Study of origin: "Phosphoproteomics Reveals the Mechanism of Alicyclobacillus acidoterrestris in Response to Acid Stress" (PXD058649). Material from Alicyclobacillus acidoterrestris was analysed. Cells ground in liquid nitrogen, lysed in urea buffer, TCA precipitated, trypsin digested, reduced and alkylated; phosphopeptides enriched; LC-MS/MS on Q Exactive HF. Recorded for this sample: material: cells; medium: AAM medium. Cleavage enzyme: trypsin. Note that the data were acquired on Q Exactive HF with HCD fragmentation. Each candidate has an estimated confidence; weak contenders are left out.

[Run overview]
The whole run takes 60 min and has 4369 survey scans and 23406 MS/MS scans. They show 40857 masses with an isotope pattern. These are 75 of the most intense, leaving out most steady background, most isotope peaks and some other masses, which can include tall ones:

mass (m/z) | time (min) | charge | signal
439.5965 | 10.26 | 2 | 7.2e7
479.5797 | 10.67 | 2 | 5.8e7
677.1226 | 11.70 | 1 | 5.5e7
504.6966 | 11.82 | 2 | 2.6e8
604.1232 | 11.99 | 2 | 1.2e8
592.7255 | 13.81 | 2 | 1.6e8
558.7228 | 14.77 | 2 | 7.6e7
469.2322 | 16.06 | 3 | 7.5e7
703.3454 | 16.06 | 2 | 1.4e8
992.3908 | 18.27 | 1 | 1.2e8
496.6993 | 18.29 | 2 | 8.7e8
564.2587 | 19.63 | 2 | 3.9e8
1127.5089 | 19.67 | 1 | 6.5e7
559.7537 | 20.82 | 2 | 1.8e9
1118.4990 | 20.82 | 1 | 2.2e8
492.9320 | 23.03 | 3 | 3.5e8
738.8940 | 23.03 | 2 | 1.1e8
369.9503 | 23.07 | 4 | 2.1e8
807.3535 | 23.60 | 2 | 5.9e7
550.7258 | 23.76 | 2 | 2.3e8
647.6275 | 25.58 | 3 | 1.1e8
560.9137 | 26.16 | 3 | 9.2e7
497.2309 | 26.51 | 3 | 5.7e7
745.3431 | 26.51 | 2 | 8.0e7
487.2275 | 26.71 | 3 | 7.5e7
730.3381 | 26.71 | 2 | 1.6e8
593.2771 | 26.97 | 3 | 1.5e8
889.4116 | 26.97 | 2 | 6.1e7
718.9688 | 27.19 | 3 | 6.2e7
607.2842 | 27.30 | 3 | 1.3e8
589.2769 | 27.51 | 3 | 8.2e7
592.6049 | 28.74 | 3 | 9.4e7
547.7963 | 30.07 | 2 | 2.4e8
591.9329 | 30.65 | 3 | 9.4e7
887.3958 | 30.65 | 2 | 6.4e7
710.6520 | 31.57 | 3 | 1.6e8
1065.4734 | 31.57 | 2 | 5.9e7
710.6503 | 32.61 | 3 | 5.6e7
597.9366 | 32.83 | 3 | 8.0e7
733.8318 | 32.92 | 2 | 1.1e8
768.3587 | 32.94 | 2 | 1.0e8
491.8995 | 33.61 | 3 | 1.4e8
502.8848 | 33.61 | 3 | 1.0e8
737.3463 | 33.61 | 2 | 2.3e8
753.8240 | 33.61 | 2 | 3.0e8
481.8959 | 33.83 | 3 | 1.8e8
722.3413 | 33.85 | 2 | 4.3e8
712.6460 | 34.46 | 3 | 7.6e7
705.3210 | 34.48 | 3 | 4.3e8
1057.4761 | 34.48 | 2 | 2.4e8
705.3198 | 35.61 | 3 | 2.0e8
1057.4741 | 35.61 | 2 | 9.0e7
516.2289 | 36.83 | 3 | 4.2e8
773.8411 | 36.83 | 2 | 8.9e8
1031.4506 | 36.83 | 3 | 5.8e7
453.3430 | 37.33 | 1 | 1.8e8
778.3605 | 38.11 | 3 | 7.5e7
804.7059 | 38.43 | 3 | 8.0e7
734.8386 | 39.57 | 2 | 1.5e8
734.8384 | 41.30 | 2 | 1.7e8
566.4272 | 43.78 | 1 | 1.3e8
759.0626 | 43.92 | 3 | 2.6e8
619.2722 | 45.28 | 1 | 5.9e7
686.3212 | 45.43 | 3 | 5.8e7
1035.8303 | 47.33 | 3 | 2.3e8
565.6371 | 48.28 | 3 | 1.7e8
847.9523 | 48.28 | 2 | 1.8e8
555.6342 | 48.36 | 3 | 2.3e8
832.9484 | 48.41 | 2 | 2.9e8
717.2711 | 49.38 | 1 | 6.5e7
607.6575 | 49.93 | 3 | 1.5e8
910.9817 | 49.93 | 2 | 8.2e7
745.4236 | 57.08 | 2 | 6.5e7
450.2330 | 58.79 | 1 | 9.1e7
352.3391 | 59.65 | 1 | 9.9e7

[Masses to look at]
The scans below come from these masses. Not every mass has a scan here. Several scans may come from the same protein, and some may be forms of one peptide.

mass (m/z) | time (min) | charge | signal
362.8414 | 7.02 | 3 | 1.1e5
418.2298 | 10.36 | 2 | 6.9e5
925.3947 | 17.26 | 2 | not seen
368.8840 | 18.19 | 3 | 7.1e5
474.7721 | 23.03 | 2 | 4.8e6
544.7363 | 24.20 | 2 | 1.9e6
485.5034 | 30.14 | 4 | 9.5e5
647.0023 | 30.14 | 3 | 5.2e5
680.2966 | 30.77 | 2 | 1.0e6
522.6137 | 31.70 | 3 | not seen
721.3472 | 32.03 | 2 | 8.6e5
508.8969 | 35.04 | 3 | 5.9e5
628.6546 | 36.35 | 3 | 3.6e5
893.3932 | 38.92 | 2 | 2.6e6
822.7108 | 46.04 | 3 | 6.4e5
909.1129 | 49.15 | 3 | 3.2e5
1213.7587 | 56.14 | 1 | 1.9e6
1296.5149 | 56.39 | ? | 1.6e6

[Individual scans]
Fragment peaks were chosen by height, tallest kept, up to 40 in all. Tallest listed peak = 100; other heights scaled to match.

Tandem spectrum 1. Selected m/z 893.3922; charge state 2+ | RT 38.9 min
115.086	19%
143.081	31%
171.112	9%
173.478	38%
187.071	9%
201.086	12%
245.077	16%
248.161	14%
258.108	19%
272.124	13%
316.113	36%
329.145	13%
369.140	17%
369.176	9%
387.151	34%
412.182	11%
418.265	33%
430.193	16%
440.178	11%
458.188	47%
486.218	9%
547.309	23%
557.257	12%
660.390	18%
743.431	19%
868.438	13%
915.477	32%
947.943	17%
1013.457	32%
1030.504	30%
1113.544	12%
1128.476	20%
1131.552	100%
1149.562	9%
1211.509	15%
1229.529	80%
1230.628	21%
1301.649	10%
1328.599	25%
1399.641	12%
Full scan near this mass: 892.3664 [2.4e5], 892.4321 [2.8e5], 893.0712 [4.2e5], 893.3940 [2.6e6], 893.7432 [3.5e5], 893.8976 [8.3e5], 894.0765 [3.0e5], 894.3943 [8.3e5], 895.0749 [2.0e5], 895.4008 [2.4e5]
Peak assignments: y2 at 248.16 | y4 at 418.27 | y5 at 547.31 | y6 at 660.39 | y9 at 1013.46 | y10 at 1128.48 | y11 at 1229.53 | y12 at 1328.60 | y13 at 1399.64 | b2 at 143.08 | b3 at 272.12 | b4 at 387.15 | b5 at 458.19 | b6 at 557.26 | y7-H3PO4 at 743.43 | y9-H3PO4 at 915.48 | y10-H3PO4 at 1030.50 | y11-H3PO4 at 1131.55 | y11-H2O at 1211.51 | y12-H3PO4 at 1230.63 | y13-H3PO4 at 1301.65 | b4-H2O at 369.14 | b5-H2O at 440.18 | a2 at 115.09 | a5 at 430.19 | int(AV) at 171.11 | int(DA) at 187.07 | int(AE) at 201.09 | int(ED) at 245.08 | int(AED) at 316.11
Match: AAEDAVTDGDT[Phospho]LEGLTK
Conf.: 99%
Source protein: DUF1641 domain-containing protein (K1I37_17305, T0BWD8)

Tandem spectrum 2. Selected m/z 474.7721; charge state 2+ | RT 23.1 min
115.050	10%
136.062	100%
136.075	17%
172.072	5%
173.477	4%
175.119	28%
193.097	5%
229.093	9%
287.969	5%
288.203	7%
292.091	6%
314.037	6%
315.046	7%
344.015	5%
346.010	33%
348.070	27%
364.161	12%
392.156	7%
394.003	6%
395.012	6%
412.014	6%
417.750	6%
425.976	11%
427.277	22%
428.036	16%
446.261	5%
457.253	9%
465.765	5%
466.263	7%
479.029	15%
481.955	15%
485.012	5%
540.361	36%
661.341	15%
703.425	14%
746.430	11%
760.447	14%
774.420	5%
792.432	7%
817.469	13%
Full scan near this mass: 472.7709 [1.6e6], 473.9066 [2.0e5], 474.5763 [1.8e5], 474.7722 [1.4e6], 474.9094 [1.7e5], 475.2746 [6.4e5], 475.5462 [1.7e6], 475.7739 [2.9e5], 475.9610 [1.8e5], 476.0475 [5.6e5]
Peak assignments: y1 at 175.12 | y2 at 288.20 | y7^2 at 417.75 | y8^2 at 446.26 | b2 at 115.05 | b3 at 172.07 | b4 at 229.09 | b5 at 392.16 | b7 at 661.34 | b8 at 774.42 | y3-NH3 at 427.28 | y4-NH3 at 540.36 | y5-NH3 at 703.43 | y6-NH3 at 760.45 | y7-NH3 at 817.47 | a5 at 364.16 | a8 at 746.43 | parent-H2O^2 at 465.77 | parent-NH3^2 at 466.26 | Imm-Y at 136.08
Match: GGGGYIRIR
Conf.: 99%
Source protein: Transcriptional regulator CtsR (K1I37_01520, T0BZQ4)

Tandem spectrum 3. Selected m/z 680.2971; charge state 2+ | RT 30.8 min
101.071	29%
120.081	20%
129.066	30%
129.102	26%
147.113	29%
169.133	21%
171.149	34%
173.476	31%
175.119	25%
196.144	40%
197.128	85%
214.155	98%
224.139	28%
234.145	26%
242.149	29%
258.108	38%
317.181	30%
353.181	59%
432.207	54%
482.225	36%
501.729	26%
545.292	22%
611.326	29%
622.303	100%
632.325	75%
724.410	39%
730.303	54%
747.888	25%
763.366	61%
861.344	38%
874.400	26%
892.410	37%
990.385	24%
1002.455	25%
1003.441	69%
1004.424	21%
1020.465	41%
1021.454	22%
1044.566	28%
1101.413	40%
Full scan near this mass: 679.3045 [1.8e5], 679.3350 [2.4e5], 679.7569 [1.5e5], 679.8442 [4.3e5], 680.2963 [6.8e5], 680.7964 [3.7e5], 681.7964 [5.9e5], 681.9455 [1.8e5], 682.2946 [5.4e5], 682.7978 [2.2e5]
Peak assignments: y1 at 147.11 | y2 at 234.15 | y6 at 730.30 | y7 at 861.34 | y8 at 990.39 | b2 at 242.15 | y1-H2O at 129.10 | y3-H3PO4 at 317.18 | y4-H3PO4 at 432.21 | y5-H3PO4 at 545.29 | y6-H3PO4 at 632.33 | y7-H3PO4 at 763.37 | y8-H3PO4 at 892.41 | y9-H3PO4 at 1020.47 | y9-NH3 at 1101.41 | b2-H2O at 224.14 | b3-NH3 at 353.18 | b4-NH3 at 482.23 | a1 at 101.07 | a2 at 214.16 | int(QE) at 258.11
Match: QIQEMSLDT[Phospho]SK
Conf.: 90%
Other candidates: QIQEMSLDTS[Phospho]K [5%]
Positional isomers that this scan does not fully resolve.
Source protein: Methyl-accepting chemotaxis protein (K1I37_18900, T0BN02)

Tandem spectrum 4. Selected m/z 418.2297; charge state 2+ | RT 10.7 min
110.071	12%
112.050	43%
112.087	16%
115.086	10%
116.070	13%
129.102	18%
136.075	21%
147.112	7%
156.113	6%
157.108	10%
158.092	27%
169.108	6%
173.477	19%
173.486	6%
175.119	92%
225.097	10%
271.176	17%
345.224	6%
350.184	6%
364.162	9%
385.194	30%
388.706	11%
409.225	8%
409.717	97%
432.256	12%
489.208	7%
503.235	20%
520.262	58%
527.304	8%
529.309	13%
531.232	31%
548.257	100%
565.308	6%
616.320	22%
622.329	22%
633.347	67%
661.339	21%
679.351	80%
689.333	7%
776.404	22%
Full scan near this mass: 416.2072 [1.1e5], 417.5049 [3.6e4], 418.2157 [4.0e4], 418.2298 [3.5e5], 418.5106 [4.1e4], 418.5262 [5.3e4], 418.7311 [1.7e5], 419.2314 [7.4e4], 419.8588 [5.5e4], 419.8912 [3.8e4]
Peak assignments: y1 at 175.12 | y5 at 565.31 | y6 at 622.33 | y7 at 679.35 | b5 at 385.19 | b6 at 548.26 | b7 at 661.34 | y1-H2O at 157.11 | y1-NH3 at 158.09 | y2-NH3 at 271.18 | b6-NH3 at 531.23 | a6 at 520.26 | a7 at 633.35 | parent-H2O^2 at 409.23 | parent-NH3^2 at 409.72 | Imm-R-NH3 at 112.09 | Imm-Y at 136.08
Match: RGGGGYIR
Conf.: 99%
Source protein: Transcriptional regulator CtsR (K1I37_01520, T0BZQ4)

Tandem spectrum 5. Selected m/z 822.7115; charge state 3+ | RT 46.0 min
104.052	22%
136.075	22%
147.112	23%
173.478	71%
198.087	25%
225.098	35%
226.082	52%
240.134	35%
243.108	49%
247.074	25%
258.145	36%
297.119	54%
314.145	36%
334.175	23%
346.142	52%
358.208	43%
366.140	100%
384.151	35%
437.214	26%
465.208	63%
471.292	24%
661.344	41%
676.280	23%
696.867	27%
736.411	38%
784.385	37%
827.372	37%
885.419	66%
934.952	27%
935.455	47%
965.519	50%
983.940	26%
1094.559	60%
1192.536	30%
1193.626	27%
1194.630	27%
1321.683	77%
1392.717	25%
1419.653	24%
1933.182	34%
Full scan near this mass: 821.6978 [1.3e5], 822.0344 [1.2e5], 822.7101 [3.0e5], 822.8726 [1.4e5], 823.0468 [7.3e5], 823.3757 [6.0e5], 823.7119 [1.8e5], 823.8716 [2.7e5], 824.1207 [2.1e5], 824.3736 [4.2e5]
Peak assignments: y1 at 147.11 | y9 at 1192.54 | y12 at 1419.65 | y17^2 at 983.94 | b2 at 243.11 | b3 at 314.15 | y2-NH3 at 258.15 | y3-H3PO4 at 358.21 | y4-H3PO4 at 471.29 | y6-H3PO4 at 736.41 | y8-H3PO4 at 965.52 | y9-H3PO4 at 1094.56 | y10-H3PO4 at 1193.63 | y12-H3PO4 at 1321.68 | y12-H3PO4^2 at 661.34 | y13-H3PO4 at 1392.72 | y13-H3PO4^2 at 696.87 | y16-H3PO4^2 at 885.42 | y17-H3PO4^2 at 934.95 | b2-H2O at 225.10 | b2-NH3 at 226.08 | b3-NH3 at 297.12 | b4-NH3 at 384.15 | b8-H2O at 827.37 | int(MD) at 247.07 | int(VMD) at 346.14 | Imm-M at 104.05 | y17-H3PO4^2+i at 935.46 | y10-H3PO4+i at 1194.63
Match: QNASVVMDMAGAVETQHQLT[Phospho]QK
Conf.: 99%
Source protein: Methyl-accepting chemotaxis protein (K1I37_18900, T0BN02)

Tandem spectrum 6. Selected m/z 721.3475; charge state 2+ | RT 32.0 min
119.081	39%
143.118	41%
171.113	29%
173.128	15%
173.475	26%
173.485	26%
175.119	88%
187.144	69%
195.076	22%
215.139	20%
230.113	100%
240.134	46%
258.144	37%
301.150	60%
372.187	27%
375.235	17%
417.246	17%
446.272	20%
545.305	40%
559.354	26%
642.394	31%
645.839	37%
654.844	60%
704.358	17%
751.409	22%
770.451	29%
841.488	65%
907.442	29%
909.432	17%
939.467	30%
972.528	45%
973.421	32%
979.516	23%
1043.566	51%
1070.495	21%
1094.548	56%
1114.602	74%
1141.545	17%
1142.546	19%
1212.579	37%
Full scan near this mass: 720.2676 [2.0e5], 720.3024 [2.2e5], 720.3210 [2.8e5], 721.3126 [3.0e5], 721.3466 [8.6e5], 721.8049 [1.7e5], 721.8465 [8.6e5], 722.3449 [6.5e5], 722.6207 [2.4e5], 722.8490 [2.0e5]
Peak assignments: y1 at 175.12 | y3 at 375.24 | y4 at 446.27 | y5 at 559.35 | y8 at 939.47 | y10 at 1141.55 | y11 at 1212.58 | b2 at 230.11 | b3 at 301.15 | b4 at 372.19 | y6-H3PO4 at 642.39 | y7-H3PO4 at 770.45 | y8-H3PO4 at 841.49 | y9-H3PO4 at 972.53 | y10-H3PO4 at 1043.57 | y11-H3PO4 at 1114.60 | y10+i at 1142.55
Match: TQAAMAQT[Phospho]LATVR
Conf.: 99%
Source protein: Methyl-accepting chemotaxis protein (K1I37_18900, T0BN02)

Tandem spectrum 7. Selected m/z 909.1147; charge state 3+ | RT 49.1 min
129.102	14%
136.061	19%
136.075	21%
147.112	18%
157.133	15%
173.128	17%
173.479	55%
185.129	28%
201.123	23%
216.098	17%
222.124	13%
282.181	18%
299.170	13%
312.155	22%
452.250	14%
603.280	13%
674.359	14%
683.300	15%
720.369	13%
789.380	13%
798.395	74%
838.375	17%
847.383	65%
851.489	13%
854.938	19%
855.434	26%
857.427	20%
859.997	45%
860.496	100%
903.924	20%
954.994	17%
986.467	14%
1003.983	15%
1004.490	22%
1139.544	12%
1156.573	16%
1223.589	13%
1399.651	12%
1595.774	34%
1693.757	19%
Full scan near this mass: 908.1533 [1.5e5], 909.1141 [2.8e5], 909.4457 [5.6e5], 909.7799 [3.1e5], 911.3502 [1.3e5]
Peak assignments: y1 at 147.11 | y4 at 452.25 | y16 at 1693.76 | y16^2 at 847.38 | y17^2 at 903.92 | y19^2 at 1003.98 | b2 at 185.13 | b3 at 299.17 | y1-H2O at 129.10 | y2-NH3 at 201.12 | y8-H3PO4 at 720.37 | y9-H3PO4 at 857.43 | y10-H3PO4 at 986.47 | y12-H3PO4 at 1156.57 | y13-NH3^2 at 683.30 | y14-H3PO4 at 1399.65 | y16-H3PO4 at 1595.77 | y16-H3PO4^2 at 798.40 | y16-H2O^2 at 838.38 | y17-H3PO4^2 at 854.94 | y19-H3PO4^2 at 954.99 | b6-NH3 at 603.28 | b8-NH3 at 789.38 | a2 at 157.13 | int(NT) at 216.10 | int(PVD) at 312.16 | Imm-Y at 136.08 | y17-H3PO4^2+i at 855.43 | y19^2+i at 1004.49
Match: LANTGYVSILPVDQGIEHS[Phospho]AGASFAK
Conf.: 85%
Source protein: fructose-bisphosphate aldolase (K1I37_16245, T0CVP0)

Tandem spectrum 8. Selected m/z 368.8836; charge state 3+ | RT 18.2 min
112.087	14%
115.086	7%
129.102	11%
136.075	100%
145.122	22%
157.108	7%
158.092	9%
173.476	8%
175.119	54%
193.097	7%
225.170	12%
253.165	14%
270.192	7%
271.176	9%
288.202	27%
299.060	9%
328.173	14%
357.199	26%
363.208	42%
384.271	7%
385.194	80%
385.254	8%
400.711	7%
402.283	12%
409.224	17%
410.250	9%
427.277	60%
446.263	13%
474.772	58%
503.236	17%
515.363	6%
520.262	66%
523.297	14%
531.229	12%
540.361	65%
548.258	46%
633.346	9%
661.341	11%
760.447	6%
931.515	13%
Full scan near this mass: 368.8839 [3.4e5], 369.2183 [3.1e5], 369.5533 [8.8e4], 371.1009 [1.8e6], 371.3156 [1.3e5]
Compared with scan 2, this peptide measures about 156.10 Da heavier. The peaks in common include that scan's y1, y2 and y8^2. Shifted by that mass: that scan's b3 to 328.17 (b4 here), b4 to 385.19 (b5 here), b5 to 548.26 (b6 here).
Peak assignments: y1 at 175.12 | y2 at 288.20 | y8^2 at 446.26 | y9^2 at 474.77 | b4 at 328.17 | b5 at 385.19 | b6 at 548.26 | b7 at 661.34 | b8^2 at 409.22 | y1-H2O at 157.11 | y1-NH3 at 158.09 | y2-H2O at 270.19 | y2-NH3 at 271.18 | y3-NH3 at 427.28 | y4-NH3 at 540.36 | y6-NH3 at 760.45 | y9-NH3 at 931.52 | b6-NH3 at 531.23 | b8-NH3^2 at 400.71 | a5 at 357.20 | a6 at 520.26 | a7 at 633.35 | parent-NH3^3 at 363.21 | Imm-R-NH3 at 112.09 | Imm-Y at 136.08
Match: RGGGGYIRIR
Conf.: 99%
Source protein: Transcriptional regulator CtsR (K1I37_01520, T0BZQ4)

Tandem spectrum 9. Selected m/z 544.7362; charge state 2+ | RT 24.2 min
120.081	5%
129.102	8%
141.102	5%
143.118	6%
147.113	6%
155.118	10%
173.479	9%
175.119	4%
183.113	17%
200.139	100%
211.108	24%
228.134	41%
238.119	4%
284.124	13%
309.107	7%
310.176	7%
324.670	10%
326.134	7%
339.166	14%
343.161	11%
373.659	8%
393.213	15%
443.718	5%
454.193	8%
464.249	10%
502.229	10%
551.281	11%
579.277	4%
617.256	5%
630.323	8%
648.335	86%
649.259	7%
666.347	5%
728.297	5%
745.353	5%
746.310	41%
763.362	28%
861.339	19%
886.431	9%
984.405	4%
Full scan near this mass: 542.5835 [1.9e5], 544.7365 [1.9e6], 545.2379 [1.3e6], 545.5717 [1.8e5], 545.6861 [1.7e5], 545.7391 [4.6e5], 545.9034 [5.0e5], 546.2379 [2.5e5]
Peak assignments: y1 at 147.11 | y2 at 310.18 | y5 at 649.26 | y6 at 746.31 | y6^2 at 373.66 | y7 at 861.34 | b2 at 228.13 | b3 at 343.16 | y1-H2O at 129.10 | y3-H3PO4 at 393.21 | y4-H3PO4 at 464.25 | y5-H3PO4 at 551.28 | y6-H3PO4 at 648.34 | y6-H2O at 728.30 | y6-H3PO4^2 at 324.67 | y7-H3PO4 at 763.36 | b2-NH3 at 211.11 | b3-NH3 at 326.13 | a2 at 200.14
Match: NLDPSAT[Phospho]YK
Conf.: 98%
Source protein: ABC transporter substrate-binding protein (K1I37_08310, T0C5G8)

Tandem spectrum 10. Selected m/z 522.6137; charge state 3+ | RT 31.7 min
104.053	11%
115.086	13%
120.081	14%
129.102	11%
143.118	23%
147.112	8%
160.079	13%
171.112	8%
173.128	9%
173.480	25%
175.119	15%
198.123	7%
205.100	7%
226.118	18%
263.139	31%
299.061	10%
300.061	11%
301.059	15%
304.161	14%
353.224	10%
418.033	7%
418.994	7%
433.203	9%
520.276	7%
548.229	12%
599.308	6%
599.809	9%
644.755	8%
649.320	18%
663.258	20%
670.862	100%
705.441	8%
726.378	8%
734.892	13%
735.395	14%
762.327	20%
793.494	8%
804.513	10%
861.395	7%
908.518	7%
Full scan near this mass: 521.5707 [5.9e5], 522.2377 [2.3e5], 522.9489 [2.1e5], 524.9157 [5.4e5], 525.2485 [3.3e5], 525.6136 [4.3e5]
Peak assignments: y1 at 175.12 | y2 at 304.16 | y3 at 433.20 | y4 at 548.23 | y5 at 663.26 | y6 at 762.33 | y7 at 861.40 | y11^2 at 670.86 | y12^2 at 734.89 | b2 at 226.12 | b6 at 705.44 | b6^2 at 353.22 | b7 at 804.51 | y12-NH3^2 at 726.38 | a2 at 198.12 | y12^2+i at 735.40
Match: PQPRILVVDDEER
Conf.: 99%
Source protein: Response regulator transcription factor (K1I37_11970, T0DBZ2)

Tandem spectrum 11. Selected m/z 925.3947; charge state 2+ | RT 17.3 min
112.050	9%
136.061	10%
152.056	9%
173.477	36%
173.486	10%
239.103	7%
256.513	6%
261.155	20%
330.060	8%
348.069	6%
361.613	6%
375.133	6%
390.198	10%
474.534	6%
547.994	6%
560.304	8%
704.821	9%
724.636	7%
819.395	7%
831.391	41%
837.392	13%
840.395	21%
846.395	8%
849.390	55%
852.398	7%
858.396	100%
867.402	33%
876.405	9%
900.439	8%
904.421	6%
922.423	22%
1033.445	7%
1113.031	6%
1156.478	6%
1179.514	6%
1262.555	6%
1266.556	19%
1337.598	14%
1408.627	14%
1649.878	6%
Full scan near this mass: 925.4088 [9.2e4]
Peak assignments: -
Match: not identified

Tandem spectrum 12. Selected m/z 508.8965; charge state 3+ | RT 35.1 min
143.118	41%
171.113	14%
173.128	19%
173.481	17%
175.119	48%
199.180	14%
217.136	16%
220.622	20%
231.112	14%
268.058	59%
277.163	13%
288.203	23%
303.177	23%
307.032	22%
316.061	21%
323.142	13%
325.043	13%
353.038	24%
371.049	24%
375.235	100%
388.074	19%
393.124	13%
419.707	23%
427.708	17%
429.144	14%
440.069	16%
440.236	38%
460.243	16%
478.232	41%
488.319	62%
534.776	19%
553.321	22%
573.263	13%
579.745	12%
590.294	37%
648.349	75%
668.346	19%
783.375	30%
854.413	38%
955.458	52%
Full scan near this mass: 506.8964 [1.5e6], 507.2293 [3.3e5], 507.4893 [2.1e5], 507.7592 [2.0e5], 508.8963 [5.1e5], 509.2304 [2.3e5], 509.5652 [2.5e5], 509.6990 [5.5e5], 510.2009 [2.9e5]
Peak assignments: y1 at 175.12 | y3 at 303.18 | y4 at 440.24 | y4^2 at 220.62 | y9 at 955.46 | y9^2 at 478.23 | y10^2 at 534.78
Match: T[Phospho]GAFLGDLTEHGAR
Conf.: 55%
Source protein: GTPase Obg (obgE, T0C7Q6), if the peptide is right

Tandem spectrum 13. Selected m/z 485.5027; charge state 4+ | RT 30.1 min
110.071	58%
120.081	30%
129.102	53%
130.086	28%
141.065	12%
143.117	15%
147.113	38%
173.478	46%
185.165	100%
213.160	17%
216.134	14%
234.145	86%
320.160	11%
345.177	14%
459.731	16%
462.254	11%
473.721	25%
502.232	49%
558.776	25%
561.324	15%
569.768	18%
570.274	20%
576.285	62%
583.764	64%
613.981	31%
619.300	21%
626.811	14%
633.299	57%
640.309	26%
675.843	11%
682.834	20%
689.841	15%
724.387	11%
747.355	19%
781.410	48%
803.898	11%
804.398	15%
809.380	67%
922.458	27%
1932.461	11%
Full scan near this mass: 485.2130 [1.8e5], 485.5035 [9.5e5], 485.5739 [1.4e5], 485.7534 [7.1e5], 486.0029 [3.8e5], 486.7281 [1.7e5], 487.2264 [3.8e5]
Peak assignments: y1 at 147.11 | y2 at 234.15 | y4 at 462.25 | y5 at 561.32 | y6 at 724.39 | y7 at 781.41 | y15^3 at 576.29 | y16^3 at 613.98 | b2 at 213.16 | b12^2 at 689.84 | y1-H2O at 129.10 | y1-NH3 at 130.09 | y2-H2O at 216.13 | y3-H2O at 345.18 | y12-H2O^2 at 682.83 | a2 at 185.17 | int(GYV) at 320.16 | Imm-H at 110.07 | Imm-F at 120.08
Match: VISTRFTTDHGYVVESK
Conf.: 99%
Source protein: Transcriptional regulator CtsR (K1I37_01520, T0BZQ4)

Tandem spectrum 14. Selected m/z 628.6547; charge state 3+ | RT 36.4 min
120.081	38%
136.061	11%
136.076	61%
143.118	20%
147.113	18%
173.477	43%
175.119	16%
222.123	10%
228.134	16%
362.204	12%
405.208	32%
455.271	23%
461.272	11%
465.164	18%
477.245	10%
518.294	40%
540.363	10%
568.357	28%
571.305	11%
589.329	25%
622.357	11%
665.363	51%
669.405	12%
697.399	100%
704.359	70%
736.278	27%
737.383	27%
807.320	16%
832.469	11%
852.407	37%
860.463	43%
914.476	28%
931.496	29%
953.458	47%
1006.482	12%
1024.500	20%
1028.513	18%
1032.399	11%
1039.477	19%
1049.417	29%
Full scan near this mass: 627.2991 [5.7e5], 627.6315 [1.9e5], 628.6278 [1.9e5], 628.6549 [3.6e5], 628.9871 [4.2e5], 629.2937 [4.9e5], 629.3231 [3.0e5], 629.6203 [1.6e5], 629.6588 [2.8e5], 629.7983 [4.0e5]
Peak assignments: y1 at 147.11 | y5 at 622.36 | y6 at 737.38 | y7 at 852.41 | y8 at 953.46 | y9 at 1024.50 | b4 at 455.27 | b5 at 568.36 | b6 at 697.40 | b7 at 860.46 | b8 at 931.50 | y4-NH3 at 518.29 | y9-H2O at 1006.48 | b2-NH3^2 at 120.08 | b8-NH3 at 914.48 | a5 at 540.36 | a6 at 669.41 | a7 at 832.47 | Imm-Y at 136.08
Match: VRQAIEYATDDSQFIK
Conf.: 99%
Source protein: ABC transporter substrate-binding protein (K1I37_08310, T0C5G8)

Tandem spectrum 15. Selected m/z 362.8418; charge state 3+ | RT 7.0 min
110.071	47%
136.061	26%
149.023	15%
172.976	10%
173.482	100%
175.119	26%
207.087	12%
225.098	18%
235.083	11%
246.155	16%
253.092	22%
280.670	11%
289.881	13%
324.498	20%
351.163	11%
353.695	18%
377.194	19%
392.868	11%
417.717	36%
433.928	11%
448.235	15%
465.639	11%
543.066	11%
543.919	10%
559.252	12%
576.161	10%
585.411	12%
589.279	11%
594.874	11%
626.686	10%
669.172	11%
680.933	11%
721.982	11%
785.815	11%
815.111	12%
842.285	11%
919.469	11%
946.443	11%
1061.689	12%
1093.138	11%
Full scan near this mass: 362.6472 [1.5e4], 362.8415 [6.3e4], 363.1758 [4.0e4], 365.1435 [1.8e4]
Peak assignments: y1 at 175.12 | y2 at 246.16 | y3 at 377.19 | y4 at 448.24 | y7^2 at 417.72 | y8^3 at 324.50 | b2 at 253.09 | b2-H2O at 235.08 | a2 at 225.10 | Imm-H at 110.07
Match: DHETRAMAR
Conf.: 90%
Source protein: Uncharacterized protein (K1I37_16785, T0C310)

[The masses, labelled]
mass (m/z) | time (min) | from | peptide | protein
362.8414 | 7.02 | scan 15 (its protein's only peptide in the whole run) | DHETRAMAR | Uncharacterized protein (T0C310) (rests on one peptide)
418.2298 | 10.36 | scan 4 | RGGGGYIR | Transcriptional regulator CtsR (T0BZQ4)
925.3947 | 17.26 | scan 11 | unknown | -
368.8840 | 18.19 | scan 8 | RGGGGYIRIR | Transcriptional regulator CtsR (T0BZQ4)
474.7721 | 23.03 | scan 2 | GGGGYIRIR | Transcriptional regulator CtsR (T0BZQ4)
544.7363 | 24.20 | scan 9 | NLDPSAT[Phospho]YK | ABC transporter substrate-binding protein (T0C5G8)
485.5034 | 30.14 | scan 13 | VISTRFTTDHGYVVESK | Transcriptional regulator CtsR (T0BZQ4)
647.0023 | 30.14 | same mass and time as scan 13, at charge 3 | VISTRFTTDHGYVVESK | Transcriptional regulator CtsR (T0BZQ4)
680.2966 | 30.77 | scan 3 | QIQEMSLDT[Phospho]SK (site uncertain) | Methyl-accepting chemotaxis protein (T0BN02)
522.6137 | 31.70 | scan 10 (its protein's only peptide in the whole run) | PQPRILVVDDEER | Response regulator transcription factor (T0DBZ2) (rests on one peptide)
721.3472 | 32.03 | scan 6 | TQAAMAQT[Phospho]LATVR | Methyl-accepting chemotaxis protein (T0BN02)
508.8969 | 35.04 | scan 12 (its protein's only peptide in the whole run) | T[Phospho]GAFLGDLTEHGAR (uncertain) | obgE, if the peptide is right (rests on one peptide)
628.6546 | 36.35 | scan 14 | VRQAIEYATDDSQFIK | ABC transporter substrate-binding protein (T0C5G8)
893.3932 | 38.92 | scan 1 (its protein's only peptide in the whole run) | AAEDAVTDGDT[Phospho]LEGLTK | DUF1641 domain-containing protein (T0BWD8) (rests on one peptide)
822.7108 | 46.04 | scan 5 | QNASVVMDMAGAVETQHQLT[Phospho]QK | Methyl-accepting chemotaxis protein (T0BN02)
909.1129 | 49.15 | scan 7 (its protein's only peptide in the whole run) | LANTGYVSILPVDQGIEHS[Phospho]AGASFAK | fructose-bisphosphate aldolase (T0CVP0) (rests on one peptide)
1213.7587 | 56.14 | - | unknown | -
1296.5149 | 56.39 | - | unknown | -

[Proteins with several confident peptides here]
- Scans 2, 4, 8 and 13: 4 peptides of Transcriptional regulator CtsR (K1I37_01520, T0BZQ4). These scans cover residues 46-72 of its 158 residues.
- Scans 3, 5 and 6: 3 peptides of Methyl-accepting chemotaxis protein (K1I37_18900, T0BN02). These scans cover residues 184-229 of its 460 residues.
- Scans 9 and 14: 2 peptides of ABC transporter substrate-binding protein (K1I37_08310, T0C5G8). These scans cover residues 348-363 and 386-394 of its 576 residues.